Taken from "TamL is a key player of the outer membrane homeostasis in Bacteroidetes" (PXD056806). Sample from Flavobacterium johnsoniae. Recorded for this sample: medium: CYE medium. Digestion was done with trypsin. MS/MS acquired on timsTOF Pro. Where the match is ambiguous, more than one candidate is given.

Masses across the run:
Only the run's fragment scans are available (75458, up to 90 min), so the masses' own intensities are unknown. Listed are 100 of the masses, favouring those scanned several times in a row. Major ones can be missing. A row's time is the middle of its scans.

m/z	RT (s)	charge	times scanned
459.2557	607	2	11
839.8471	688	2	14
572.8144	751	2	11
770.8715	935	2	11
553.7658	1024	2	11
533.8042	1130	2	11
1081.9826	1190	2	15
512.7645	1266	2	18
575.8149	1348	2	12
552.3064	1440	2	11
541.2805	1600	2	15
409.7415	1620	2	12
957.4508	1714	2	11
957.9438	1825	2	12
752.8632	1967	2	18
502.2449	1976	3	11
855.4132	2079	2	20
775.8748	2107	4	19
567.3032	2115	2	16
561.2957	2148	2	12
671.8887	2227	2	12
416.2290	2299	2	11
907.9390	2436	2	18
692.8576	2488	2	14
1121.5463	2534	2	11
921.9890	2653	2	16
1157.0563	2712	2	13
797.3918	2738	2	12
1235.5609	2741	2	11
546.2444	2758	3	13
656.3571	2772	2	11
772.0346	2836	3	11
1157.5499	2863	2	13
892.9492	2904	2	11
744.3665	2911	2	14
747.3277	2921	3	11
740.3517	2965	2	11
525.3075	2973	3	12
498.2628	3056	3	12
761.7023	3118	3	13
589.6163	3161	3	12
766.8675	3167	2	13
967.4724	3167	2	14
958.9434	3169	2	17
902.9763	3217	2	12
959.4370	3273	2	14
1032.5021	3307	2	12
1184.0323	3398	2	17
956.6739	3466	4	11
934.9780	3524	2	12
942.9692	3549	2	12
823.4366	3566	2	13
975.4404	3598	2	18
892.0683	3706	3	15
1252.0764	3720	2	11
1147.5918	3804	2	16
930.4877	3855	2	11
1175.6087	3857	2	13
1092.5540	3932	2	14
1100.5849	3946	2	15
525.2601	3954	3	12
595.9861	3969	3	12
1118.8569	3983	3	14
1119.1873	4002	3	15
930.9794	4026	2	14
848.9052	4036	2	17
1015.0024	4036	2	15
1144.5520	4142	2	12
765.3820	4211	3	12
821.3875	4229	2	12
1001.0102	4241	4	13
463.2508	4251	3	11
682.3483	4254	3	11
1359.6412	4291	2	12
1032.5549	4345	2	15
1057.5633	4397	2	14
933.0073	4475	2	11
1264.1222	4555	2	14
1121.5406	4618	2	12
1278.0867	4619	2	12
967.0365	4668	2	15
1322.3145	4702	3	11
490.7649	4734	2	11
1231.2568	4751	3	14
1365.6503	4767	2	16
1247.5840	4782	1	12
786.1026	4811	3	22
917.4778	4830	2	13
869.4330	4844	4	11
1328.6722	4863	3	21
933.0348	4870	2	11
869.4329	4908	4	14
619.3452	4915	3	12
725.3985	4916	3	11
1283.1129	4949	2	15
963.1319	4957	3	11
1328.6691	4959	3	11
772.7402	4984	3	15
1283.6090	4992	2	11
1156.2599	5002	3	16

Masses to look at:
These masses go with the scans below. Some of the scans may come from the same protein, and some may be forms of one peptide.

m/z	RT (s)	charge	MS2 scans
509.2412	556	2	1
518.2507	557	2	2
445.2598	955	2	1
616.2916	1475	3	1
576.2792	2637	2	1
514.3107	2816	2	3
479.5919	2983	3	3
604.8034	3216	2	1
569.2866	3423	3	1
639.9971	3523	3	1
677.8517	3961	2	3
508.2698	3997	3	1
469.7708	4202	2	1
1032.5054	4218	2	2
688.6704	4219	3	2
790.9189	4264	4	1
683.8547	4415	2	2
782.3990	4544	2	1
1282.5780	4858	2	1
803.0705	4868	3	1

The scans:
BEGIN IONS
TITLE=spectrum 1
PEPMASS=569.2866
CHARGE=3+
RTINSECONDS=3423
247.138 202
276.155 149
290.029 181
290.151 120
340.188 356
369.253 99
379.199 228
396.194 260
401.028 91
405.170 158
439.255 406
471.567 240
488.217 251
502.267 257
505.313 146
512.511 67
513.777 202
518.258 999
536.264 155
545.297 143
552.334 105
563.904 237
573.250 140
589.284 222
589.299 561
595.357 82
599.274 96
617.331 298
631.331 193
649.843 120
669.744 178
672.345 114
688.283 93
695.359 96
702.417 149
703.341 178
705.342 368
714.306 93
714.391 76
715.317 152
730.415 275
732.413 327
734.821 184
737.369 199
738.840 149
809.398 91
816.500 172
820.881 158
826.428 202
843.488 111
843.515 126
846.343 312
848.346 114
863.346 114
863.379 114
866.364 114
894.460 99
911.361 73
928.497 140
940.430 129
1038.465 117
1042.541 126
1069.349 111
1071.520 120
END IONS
Best match: YKPEIVLC[Carbamidomethyl]NAIDDR (prob. 90%)
Labelled peaks:
ion	m/z
y2	290.151
int(PEI)	340.188
y3	405.170
int(PEIV)	439.255
b8²⁺	502.267
b4	518.258
y5	589.299
a6	702.417
y6	703.341
b6	730.415
b7	843.488
y7-NH3	846.343
y7	863.379

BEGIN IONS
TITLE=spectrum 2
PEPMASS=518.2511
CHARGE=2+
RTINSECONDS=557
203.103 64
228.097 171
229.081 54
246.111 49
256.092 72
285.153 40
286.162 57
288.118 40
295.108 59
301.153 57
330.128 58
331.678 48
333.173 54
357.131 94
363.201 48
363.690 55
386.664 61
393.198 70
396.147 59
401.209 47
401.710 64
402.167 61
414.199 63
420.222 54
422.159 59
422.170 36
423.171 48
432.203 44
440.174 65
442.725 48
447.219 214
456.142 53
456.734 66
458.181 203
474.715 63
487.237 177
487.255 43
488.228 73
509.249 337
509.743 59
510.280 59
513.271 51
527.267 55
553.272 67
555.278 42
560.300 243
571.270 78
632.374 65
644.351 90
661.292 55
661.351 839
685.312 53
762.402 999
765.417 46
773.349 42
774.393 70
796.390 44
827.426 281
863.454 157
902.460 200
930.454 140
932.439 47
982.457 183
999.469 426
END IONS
Best match: DGTTTLNGEK (prob. 99%)
Labelled peaks:
ion	m/z
int(TT)	203.103
a3	246.111
b3-H2O	256.092
int(LNG)	285.153
y3	333.173
int(LNGE)	414.199
y4	447.219
b5-H2O	458.181
p-H2O²⁺	509.249
p-NH3²⁺	509.743
y5	560.300
b6-H2O	571.270
y6	661.351
b7-H2O	685.312
y7	762.402
y8	863.454
y9-H2O	902.460

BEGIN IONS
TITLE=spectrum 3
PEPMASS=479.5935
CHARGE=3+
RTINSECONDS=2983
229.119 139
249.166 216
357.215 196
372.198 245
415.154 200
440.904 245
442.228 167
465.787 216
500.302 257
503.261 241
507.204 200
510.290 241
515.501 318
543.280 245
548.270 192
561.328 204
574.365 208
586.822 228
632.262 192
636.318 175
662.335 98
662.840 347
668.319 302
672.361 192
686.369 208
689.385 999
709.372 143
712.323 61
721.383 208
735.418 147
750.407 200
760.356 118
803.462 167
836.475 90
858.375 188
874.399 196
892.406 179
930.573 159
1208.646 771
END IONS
Best match: LDYDKIQEIATK (prob. 90%)
Labelled peaks:
ion	m/z
b2	229.119
int(DKI)	357.215
int(QEIA)	442.228
y8²⁺	465.787
b4	507.204
y5	561.328
y11²⁺	662.335
y6-NH3	672.361
y6	689.385
y8	930.573
y10	1208.646

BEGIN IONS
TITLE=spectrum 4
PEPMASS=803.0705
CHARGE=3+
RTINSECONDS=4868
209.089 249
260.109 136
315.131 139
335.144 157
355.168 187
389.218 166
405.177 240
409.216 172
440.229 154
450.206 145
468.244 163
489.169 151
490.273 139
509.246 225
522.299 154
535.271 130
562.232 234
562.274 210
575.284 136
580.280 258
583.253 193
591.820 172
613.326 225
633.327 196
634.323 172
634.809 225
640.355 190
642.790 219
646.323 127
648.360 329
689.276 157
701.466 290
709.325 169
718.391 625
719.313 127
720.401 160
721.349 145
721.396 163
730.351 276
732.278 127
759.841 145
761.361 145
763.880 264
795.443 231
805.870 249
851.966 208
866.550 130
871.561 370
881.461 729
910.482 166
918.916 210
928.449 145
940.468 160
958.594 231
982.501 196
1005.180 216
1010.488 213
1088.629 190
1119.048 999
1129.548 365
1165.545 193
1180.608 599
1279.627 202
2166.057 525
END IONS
Best match: AVAFGEALKDEFFTYAMQLQK (prob. 99%)
Labelled peaks:
ion	m/z
b4	389.218
int(AFGE)	405.177
b6	575.284
b7	646.323
y6	718.391
b14²⁺	763.880
y7	881.461
y8	982.501
b18²⁺	1010.488
y19²⁺	1119.048
y18	2166.057

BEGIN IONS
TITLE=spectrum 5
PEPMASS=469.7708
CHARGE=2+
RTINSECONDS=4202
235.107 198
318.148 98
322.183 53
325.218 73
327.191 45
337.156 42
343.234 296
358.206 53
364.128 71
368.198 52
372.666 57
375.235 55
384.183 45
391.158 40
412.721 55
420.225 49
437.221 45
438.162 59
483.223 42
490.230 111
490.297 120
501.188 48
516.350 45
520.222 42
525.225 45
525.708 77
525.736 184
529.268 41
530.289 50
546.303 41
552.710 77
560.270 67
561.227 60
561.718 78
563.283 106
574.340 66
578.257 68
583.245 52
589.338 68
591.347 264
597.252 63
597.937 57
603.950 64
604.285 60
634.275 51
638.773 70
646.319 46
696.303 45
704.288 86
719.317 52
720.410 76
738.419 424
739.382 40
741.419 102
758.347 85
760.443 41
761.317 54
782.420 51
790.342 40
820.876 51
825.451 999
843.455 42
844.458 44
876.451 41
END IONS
Best match: LSFTFPVK (prob. 99%)
Labelled peaks:
ion	m/z
y3	343.234
int(SFTF)	483.223
y5	591.347
y6-H2O	720.410
y6	738.419
y7	825.451

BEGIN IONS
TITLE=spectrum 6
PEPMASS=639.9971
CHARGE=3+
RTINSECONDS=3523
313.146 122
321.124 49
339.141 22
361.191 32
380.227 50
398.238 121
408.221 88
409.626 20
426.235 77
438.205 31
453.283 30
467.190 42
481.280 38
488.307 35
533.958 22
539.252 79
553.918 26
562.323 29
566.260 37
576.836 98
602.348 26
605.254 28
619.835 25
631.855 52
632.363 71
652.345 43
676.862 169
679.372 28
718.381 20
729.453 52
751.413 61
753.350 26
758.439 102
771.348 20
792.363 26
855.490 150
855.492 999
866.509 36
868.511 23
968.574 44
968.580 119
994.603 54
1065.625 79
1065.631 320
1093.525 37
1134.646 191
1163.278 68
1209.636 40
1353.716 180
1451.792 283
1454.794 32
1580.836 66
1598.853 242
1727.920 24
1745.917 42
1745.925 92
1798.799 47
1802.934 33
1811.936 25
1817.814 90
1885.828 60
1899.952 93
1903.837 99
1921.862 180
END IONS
Best match: DGFFVNDEKHQLEVIK (prob. 99%)
Labelled peaks:
ion	m/z
b4	467.190
y4	488.307
y9²⁺	562.323
b5	566.260
y10²⁺	619.835
y11²⁺	676.862
y6	729.453
b13-H2O²⁺	771.348
y7	866.509
y8	994.603
y12	1451.792
y13-H2O	1580.836
y13	1598.853
y14-H2O	1727.920
y14	1745.925
y15	1802.934
Likely interfering peptide: AGSPLPGVNIVEK, charge 2, m/z 640.86; its peaks: b5 426.235, y5 602.348, b8 679.372, y7 758.439, y8 855.492, y9 968.574, y10 1065.631

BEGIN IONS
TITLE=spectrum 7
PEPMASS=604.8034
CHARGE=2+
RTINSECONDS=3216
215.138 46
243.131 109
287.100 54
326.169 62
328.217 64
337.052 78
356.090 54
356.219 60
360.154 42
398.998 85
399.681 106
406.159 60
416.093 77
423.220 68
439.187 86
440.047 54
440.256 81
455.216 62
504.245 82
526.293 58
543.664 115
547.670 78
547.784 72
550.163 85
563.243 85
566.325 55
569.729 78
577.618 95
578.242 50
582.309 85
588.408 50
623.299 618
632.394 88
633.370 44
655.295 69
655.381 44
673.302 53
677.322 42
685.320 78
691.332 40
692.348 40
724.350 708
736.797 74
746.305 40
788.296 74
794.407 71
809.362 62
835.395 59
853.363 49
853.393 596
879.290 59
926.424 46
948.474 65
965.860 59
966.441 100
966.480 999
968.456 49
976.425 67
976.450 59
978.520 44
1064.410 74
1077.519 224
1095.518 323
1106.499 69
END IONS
Best match: LELETAEFEK (prob. 99%)
Labelled peaks:
ion	m/z
a2	215.138
b2	243.131
a3	328.217
b3	356.219
int(EFE)	406.159
y3	423.220
y5	623.299
y6	724.350
y7-H2O	835.395
y7	853.393
y8-H2O	948.474
y8	966.480
y9-H2O	1077.519
y9	1095.518

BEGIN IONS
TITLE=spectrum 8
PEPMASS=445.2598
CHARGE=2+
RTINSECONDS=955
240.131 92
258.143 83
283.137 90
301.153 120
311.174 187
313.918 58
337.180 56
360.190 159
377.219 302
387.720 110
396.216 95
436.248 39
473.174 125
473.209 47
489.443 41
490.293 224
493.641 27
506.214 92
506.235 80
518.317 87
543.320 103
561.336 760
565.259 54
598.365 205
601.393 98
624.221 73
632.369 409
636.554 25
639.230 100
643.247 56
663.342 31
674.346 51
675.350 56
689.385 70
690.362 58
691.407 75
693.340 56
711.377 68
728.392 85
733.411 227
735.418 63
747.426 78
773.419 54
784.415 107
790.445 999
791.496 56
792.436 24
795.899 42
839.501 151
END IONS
Best match: VGTAAITTR (prob. 99%)
Labelled peaks:
ion	m/z
b3-H2O	240.131
b3	258.143
b4-H2O	311.174
y3-NH3	360.190
y3	377.219
p-H2O²⁺	436.248
y4	490.293
y5-H2O	543.320
y5	561.336
y6	632.369
y7	733.411
y8-NH3	773.419
y8	790.445

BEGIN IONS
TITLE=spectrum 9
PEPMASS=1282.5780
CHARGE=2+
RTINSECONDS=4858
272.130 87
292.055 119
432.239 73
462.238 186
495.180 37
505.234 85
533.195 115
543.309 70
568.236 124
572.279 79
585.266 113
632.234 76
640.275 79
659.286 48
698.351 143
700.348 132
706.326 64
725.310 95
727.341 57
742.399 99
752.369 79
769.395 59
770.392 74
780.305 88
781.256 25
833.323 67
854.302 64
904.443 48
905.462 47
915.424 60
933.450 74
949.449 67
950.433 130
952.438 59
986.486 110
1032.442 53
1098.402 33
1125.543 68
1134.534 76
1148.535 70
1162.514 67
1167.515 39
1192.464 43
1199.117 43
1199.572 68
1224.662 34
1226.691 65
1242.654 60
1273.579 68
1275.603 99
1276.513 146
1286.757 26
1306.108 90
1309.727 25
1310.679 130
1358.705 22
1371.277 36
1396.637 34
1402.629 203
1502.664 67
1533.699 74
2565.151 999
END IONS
Best match: NNNLELAYETFSSMPQDFWEK via the M+1 peak (prob. 90%)
Labelled peaks:
ion	m/z
y3	462.238
b5-NH3	568.236
b5	585.266
b6	698.351
y5-H2O	706.326
b7-NH3	752.369
b7	769.395
b7 iso1	770.392
b8-NH3	915.424
y7	949.449
y9	1167.515
p-NH3²⁺	1273.579
b12	1396.637
y12	1502.664

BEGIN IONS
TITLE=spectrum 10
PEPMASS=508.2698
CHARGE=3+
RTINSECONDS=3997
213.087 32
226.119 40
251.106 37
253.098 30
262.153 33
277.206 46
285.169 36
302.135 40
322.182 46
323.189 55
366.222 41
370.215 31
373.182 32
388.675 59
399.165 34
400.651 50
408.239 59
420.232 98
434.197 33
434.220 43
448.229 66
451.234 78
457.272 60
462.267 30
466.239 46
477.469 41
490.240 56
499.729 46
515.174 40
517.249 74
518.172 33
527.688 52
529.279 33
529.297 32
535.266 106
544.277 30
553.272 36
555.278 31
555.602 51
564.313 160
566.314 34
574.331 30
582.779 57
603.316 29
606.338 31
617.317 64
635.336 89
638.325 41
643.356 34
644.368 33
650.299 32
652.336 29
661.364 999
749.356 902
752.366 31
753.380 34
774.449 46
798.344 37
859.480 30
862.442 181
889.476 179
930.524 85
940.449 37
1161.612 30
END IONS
Best match: RQYSVDLPIEFR (prob. 99%)
Labelled peaks:
ion	m/z
y3²⁺	226.119
b2	285.169
int(SVD)	302.135
y2	322.182
a3	420.232
y3-NH3	434.197
b3	448.229
y3	451.234
b4-H2O	517.249
y9-H2O²⁺	529.279
b4	535.266
y4	564.313
y5-H2O	643.356
y5	661.364
b6	749.356
y6	774.449
b7	862.442
y7	889.476

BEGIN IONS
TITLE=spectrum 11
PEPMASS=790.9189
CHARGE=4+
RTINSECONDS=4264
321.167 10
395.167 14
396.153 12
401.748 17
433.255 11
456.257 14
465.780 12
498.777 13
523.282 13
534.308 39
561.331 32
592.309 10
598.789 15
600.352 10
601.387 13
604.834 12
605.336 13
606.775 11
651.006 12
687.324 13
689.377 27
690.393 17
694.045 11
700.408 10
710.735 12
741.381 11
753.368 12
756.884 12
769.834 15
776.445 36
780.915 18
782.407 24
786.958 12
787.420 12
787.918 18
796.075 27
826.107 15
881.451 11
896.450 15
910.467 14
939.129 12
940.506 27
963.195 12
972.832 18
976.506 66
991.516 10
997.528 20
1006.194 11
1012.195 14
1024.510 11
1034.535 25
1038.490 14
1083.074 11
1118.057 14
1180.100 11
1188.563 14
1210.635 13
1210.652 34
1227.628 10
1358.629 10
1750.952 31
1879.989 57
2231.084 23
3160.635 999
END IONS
Compared with scan 3, this peptide measures about 1723.89 Da heavier. Recurring here: scan 3's y5, y6 and y8²⁺. Shifted by that mass: scan 3's b4 to 2231.084 (b19 here).
Best match: LYRPVFYGVDAETGRLDYDKIQEIATK (prob. 99%)
Labelled peaks:
ion	m/z
b3	433.255
y8²⁺	465.780
b8²⁺	498.777
y5	561.331
y10²⁺	604.834
y10²⁺ iso1	605.336
y17³⁺	651.006
y6	689.377
y20³⁺	741.381
b6	776.445
y13-H2O²⁺	787.918
b23³⁺	910.467
y16²⁺	940.506
y18-H2O²⁺	1024.510
y19²⁺	1083.074
b20²⁺	1180.100
b10	1210.635
b21-H2O²⁺	1227.628
y15	1750.952
y16	1879.989
b19	2231.084
p	3160.635

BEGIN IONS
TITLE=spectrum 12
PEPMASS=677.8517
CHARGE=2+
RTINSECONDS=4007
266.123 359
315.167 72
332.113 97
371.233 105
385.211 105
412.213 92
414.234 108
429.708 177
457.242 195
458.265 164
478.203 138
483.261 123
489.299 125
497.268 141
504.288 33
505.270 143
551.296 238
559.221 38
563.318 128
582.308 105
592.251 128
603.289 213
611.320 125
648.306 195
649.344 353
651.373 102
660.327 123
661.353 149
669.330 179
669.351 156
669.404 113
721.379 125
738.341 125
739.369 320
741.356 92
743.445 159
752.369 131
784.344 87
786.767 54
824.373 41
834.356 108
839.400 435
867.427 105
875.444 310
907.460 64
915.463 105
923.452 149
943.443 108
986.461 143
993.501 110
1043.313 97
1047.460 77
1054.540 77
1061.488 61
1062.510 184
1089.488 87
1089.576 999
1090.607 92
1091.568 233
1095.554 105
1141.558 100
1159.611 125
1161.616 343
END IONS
Best match: GHAPDNIVAWFK (prob. 99%)
Labelled peaks:
ion	m/z
b3	266.123
b9-NH3²⁺	429.708
b5	478.203
y4	551.296
b6	592.251
y11²⁺	649.344
p-NH3²⁺	669.330
b9	875.444
y9	1089.576

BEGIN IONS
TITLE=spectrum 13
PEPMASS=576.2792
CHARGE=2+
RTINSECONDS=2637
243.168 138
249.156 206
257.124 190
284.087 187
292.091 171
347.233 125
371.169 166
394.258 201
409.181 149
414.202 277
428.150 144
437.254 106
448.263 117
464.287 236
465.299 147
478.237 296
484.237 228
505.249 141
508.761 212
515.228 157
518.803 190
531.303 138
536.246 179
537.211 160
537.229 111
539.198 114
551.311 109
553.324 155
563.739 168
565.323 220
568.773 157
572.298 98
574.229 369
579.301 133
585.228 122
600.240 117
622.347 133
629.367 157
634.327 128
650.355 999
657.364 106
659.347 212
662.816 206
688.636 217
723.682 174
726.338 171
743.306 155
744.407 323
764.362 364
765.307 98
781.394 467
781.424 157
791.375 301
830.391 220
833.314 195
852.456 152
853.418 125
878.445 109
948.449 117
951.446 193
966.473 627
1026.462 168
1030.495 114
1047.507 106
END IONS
Best match: NANAMADAFVK (prob. 90%)
Labelled peaks:
ion	m/z
int(ANA)	257.124
b4	371.169
y4	464.287
y6	650.355
y7-NH3	764.362
y7	781.394
y9	966.473

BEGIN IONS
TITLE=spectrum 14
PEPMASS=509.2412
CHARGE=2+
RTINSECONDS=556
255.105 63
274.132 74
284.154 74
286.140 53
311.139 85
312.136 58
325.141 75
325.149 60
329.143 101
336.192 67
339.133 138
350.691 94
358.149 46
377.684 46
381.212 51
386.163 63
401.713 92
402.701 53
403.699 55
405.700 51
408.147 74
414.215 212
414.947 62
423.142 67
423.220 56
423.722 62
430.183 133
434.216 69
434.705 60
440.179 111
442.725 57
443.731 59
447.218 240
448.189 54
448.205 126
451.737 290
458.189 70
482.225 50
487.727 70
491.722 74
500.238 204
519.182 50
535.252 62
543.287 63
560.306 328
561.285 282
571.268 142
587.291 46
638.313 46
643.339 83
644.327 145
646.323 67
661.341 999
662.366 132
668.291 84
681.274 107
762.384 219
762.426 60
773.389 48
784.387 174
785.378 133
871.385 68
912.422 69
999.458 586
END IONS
Best match: DGTT[Dehydrated]TLNGEK (prob. 35%); or DGT[Dehydrated]TTLNGEK (prob. 35%); or D[Dehydrated]GTTTLNGEK (prob. 10%); or DGTTT[Dehydrated]LNGEK (prob. 5%)
Same sequence; the site is what is uncertain.
Labelled peaks, taking the likeliest candidate:
ion	m/z
int(TT[Dehydrated]T)	286.140
b4-H2O	339.133
y8-H2O²⁺	414.215
y8²⁺	423.220
b5-H2O	440.179
y9-H2O²⁺	442.725
y4	447.218
y9²⁺	451.737
b5	458.189
p-H2O²⁺	500.238
y5-NH3	543.287
y5	560.306
b6	571.268
y6-H2O	643.339
y6-NH3	644.327
y6	661.341
b7-NH3	668.291
b9	871.385

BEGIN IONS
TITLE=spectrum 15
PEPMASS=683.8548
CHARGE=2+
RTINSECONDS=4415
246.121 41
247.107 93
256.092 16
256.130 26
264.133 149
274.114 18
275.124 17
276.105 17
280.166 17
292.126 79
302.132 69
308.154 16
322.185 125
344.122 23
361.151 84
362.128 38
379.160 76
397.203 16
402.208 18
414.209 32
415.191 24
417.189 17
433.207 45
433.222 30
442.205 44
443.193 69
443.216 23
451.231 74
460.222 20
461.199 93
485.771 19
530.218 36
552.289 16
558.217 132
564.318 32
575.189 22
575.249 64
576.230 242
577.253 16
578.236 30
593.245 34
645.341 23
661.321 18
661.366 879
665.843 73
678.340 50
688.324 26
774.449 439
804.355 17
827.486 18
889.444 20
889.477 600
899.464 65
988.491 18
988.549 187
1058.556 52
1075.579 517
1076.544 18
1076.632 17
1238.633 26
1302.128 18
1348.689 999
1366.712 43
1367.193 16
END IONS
Relative to scan 10, this peptide measures about 156.09 Da lighter. Shared peaks include that scan's y2, y3, y4, y5, y6 and y7.
Best match: QYSVDLPIEFR (prob. 99%)
Labelled peaks:
ion	m/z
a2	264.133
b2-H2O	274.114
b2	292.126
int(SVD)	302.132
y2	322.185
b3-H2O	361.151
b3-NH3	362.128
b3	379.160
y3-H2O	433.222
y3	451.231
b4-H2O	460.222
b4-NH3	461.199
y8-H2O²⁺	485.771
y4	564.318
b5-H2O	575.249
b5-NH3	576.230
b5	593.245
y5	661.366
b6-H2O	688.324
y6	774.449
y7	889.477
b8-NH3	899.464
y8	988.549
y9-NH3	1058.556
y9	1075.579
y10	1238.633

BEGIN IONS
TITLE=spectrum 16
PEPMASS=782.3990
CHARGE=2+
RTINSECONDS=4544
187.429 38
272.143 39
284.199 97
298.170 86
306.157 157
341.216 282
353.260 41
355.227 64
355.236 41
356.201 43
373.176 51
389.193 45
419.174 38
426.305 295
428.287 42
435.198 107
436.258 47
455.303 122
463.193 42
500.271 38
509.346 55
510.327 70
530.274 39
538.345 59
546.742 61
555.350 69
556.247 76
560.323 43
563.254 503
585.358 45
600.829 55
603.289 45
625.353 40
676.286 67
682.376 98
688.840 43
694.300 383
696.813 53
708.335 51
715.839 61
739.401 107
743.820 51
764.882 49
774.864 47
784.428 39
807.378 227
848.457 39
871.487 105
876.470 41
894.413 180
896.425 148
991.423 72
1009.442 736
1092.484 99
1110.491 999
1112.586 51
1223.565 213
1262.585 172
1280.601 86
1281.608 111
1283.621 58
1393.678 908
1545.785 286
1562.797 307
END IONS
Best match: AVLGLTDSLMQEMR (prob. 99%)
Labelled peaks:
ion	m/z
b3	284.199
y2	306.157
b4	341.216
y3	435.198
y9-H2O²⁺	546.742
b6	555.350
y4	563.254
y10-H2O²⁺	603.289
y5-H2O	676.286
y12-NH3²⁺	688.840
y5	694.300
b8-H2O	739.401
y6	807.378
y7	894.413
y8-H2O	991.423
y8	1009.442
y9-H2O	1092.484
y9	1110.491
b11-NH3	1112.586
y10	1223.565
y11-H2O	1262.585
y11	1280.601
y11 iso1	1281.608
y12	1393.678

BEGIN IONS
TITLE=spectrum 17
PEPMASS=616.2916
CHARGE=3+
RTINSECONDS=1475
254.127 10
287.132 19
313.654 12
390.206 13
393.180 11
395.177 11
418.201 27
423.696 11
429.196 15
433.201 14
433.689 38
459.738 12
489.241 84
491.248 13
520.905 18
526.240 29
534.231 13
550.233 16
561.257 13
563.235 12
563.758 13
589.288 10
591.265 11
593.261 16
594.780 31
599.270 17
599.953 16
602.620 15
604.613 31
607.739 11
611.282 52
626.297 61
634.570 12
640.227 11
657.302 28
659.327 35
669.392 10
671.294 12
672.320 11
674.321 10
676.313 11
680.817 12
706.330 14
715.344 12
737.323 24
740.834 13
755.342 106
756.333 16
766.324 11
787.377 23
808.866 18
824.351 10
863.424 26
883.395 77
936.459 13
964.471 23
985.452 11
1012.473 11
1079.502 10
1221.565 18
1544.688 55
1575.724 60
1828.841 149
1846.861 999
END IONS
Best match: NRPFGSFGTQEHADAGR (prob. 99%)
Labelled peaks:
ion	m/z
b2-NH3	254.127
y6²⁺	313.654
int(SFGT)	393.180
y4	418.201
b8-NH3²⁺	423.696
y8-H2O²⁺	433.201
y8-NH3²⁺	433.689
y5	489.241
y15³⁺	526.240
y11²⁺	594.780
b11²⁺	611.282
y6	626.297
b6	659.327
b12-NH3²⁺	671.294
b13-H2O²⁺	706.330
b13²⁺	715.344
y7-H2O	737.323
y7	755.342
b8	863.424
y8	883.395
b9	964.471
b11	1221.565
b14	1544.688
p	1846.861

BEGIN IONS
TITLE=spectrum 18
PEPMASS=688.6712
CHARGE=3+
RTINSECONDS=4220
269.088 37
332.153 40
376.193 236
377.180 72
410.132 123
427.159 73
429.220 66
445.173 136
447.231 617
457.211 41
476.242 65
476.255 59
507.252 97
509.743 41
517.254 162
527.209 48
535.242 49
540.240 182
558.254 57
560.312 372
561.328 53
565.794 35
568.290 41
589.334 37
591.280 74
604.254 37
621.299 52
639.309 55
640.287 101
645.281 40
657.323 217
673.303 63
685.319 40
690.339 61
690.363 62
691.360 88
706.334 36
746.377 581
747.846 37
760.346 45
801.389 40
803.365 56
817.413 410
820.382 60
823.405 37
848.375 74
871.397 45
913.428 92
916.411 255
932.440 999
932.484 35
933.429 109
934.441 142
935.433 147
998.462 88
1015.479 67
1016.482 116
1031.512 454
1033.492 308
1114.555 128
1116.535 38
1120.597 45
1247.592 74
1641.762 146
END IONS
Best match: DGNGTIVYNVVDAGEIASNR (prob. 99%)
Labelled peaks:
ion	m/z
b3-H2O	269.088
y3	376.193
int(VYN)	377.180
b5-H2O	427.159
y4-H2O	429.220
b5	445.173
y4	447.231
y10-H2O²⁺	507.252
b6-H2O	540.240
b6	558.254
y5	560.312
y11²⁺	565.794
b7-H2O	639.309
b7-NH3	640.287
b7	657.323
y7	746.377
b8-NH3	803.365
y8	817.413
b8	820.382
b9-H2O	916.411
y9	932.440
b9	934.441
b10-H2O	1015.479
b10-NH3	1016.482
y10	1031.512
b10	1033.492
b11-H2O	1114.555
b12	1247.592

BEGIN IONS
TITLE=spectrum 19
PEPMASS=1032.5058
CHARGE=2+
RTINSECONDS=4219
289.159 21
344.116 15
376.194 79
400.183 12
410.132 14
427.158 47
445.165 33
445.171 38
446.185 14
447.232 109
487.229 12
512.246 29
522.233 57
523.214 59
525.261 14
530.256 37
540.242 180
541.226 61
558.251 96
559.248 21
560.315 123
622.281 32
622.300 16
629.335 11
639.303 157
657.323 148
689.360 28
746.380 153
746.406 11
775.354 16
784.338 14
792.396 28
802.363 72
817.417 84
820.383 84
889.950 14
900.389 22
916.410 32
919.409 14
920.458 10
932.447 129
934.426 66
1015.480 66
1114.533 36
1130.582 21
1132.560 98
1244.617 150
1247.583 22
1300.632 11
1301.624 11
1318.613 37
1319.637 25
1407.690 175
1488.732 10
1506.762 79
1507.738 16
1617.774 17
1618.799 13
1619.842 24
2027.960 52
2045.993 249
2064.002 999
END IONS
Same neutral mass as scan 18, in a different charge state and at about the same time. The peaks in common include scan 18's b9, b12, y3, y4, y5, y7, y8 and y9.
Best match: DGNGTIVYNVVDAGEIASNR (prob. 99%)
Labelled peaks:
ion	m/z
y2	289.159
b4	344.116
y3	376.194
b5-H2O	427.158
b5	445.171
y4	447.232
a6	530.256
b6-H2O	540.242
b6-NH3	541.226
b6	558.251
y5	560.315
b7-H2O	639.303
b7	657.323
y6	689.360
y7	746.380
b8-H2O	802.363
y8	817.417
b8	820.383
b9-H2O	916.410
y9	932.447
b9	934.426
b10-H2O	1015.480
b11-H2O	1114.533
y11	1130.582
b11	1132.560
y12	1244.617
b12	1247.583
b13-H2O	1300.632
b13-NH3	1301.624
b13	1318.613
y13	1407.690
y14-H2O	1488.732
y14	1506.762
b16	1617.774
y15	1619.842
p	2064.002

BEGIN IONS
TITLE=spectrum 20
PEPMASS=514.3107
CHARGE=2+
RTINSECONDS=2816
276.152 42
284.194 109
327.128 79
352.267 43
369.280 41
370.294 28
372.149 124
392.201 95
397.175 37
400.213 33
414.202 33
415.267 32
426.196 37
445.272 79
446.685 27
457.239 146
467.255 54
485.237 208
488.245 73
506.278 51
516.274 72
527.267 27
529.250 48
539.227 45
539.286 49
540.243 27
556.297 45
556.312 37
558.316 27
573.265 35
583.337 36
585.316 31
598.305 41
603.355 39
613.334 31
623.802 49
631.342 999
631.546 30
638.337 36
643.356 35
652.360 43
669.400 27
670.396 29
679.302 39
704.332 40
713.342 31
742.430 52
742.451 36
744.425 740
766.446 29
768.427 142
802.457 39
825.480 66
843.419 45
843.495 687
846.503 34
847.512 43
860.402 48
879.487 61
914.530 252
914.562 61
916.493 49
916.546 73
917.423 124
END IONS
Best match: IAVIGENAIK (prob. 99%)
Labelled peaks:
ion	m/z
b3	284.194
int(GENA)	372.149
y4	445.272
y5-H2O	556.312
b6	583.337
y6-H2O	613.334
y6	631.342
y7	744.425
b8	768.427
y8-H2O	825.480
y8	843.495
y9	914.530

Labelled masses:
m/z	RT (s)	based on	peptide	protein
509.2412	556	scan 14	DGTT[Dehydrated]TLNGEK (site uncertain)	Outer membrane protein beta-barrel domain-containing protein (A0A1M6QHY4)
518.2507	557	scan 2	DGTTTLNGEK	Outer membrane protein beta-barrel domain-containing protein (A0A1M6QHY4)
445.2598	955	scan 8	VGTAAITTR	glyA
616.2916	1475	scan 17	NRPFGSFGTQEHADAGR	Candidate beta-glycosidase Glycoside hydrolase family 3 (A5FEH0)
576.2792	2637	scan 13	NANAMADAFVK	glyA
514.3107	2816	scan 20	IAVIGENAIK	Candidate beta-glycosidase Glycoside hydrolase family 3 (A5FEH0)
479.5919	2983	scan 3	LDYDKIQEIATK	glyA
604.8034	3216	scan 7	LELETAEFEK	Short-chain dehydrogenase/reductase SDR (A5F9T3)
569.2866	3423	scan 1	YKPEIVLC[Carbamidomethyl]NAIDDR	Candidate deacetylase Carbohydrate esterase family 14 (A5FAR1)
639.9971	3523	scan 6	DGFFVNDEKHQLEVIK	Candidate deacetylase Carbohydrate esterase family 14 (A5FAR1)
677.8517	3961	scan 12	GHAPDNIVAWFK	blaJOHN-1
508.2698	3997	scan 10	RQYSVDLPIEFR	Outer membrane protein beta-barrel domain-containing protein (A0A1M6QHY4)
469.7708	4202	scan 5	LSFTFPVK	Candidate beta-glycosidase Glycoside hydrolase family 3 (A5FEH0)
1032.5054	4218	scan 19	DGNGTIVYNVVDAGEIASNR	Outer membrane protein beta-barrel domain-containing protein (A0A1M6QHY4)
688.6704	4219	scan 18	DGNGTIVYNVVDAGEIASNR	Outer membrane protein beta-barrel domain-containing protein (A0A1M6QHY4)
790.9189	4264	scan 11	LYRPVFYGVDAETGRLDYDKIQEIATK	glyA
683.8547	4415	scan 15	QYSVDLPIEFR	Outer membrane protein beta-barrel domain-containing protein (A0A1M6QHY4)
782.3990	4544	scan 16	AVLGLTDSLMQEMR	Short-chain dehydrogenase/reductase SDR (A5F9T3)
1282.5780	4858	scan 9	NNNLELAYETFSSMPQDFWEK via the M+1 peak	-
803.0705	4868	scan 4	AVAFGEALKDEFFTYAMQLQK	glyA

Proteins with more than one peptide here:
- Scans 1 and 6: 2 peptides of Candidate deacetylase Carbohydrate esterase family 14 (Fjoh_4717, A5FAR1). These scans cover residues 75-90 and 95-108 of its 238 residues.
- Scans 2, 10, 14, 15, 18 and 19: 4 peptides of Outer membrane protein beta-barrel domain-containing protein (SAMN05444388_101630, A0A1M6QHY4). These scans cover residues 104-123, 125-136 and 211-220 of its 235 residues.
- Scans 3, 4, 8, 11 and 13: 5 peptides of Serine hydroxymethyltransferase (glyA, A5FEF4). These scans cover residues 131-157, 279-310 and 370-378 of its 424 residues.
- Scans 5, 17 and 20: 3 peptides of Candidate beta-glycosidase Glycoside hydrolase family 3 (Fjoh_3389, A5FEH0). These scans cover residues 342-358, 385-394 and 564-571 of its 738 residues.
- Scans 7 and 16: 2 peptides of Short-chain dehydrogenase/reductase SDR (Fjoh_5037, A5F9T3). These scans cover residues 100-109 and 161-174 of its 238 residues.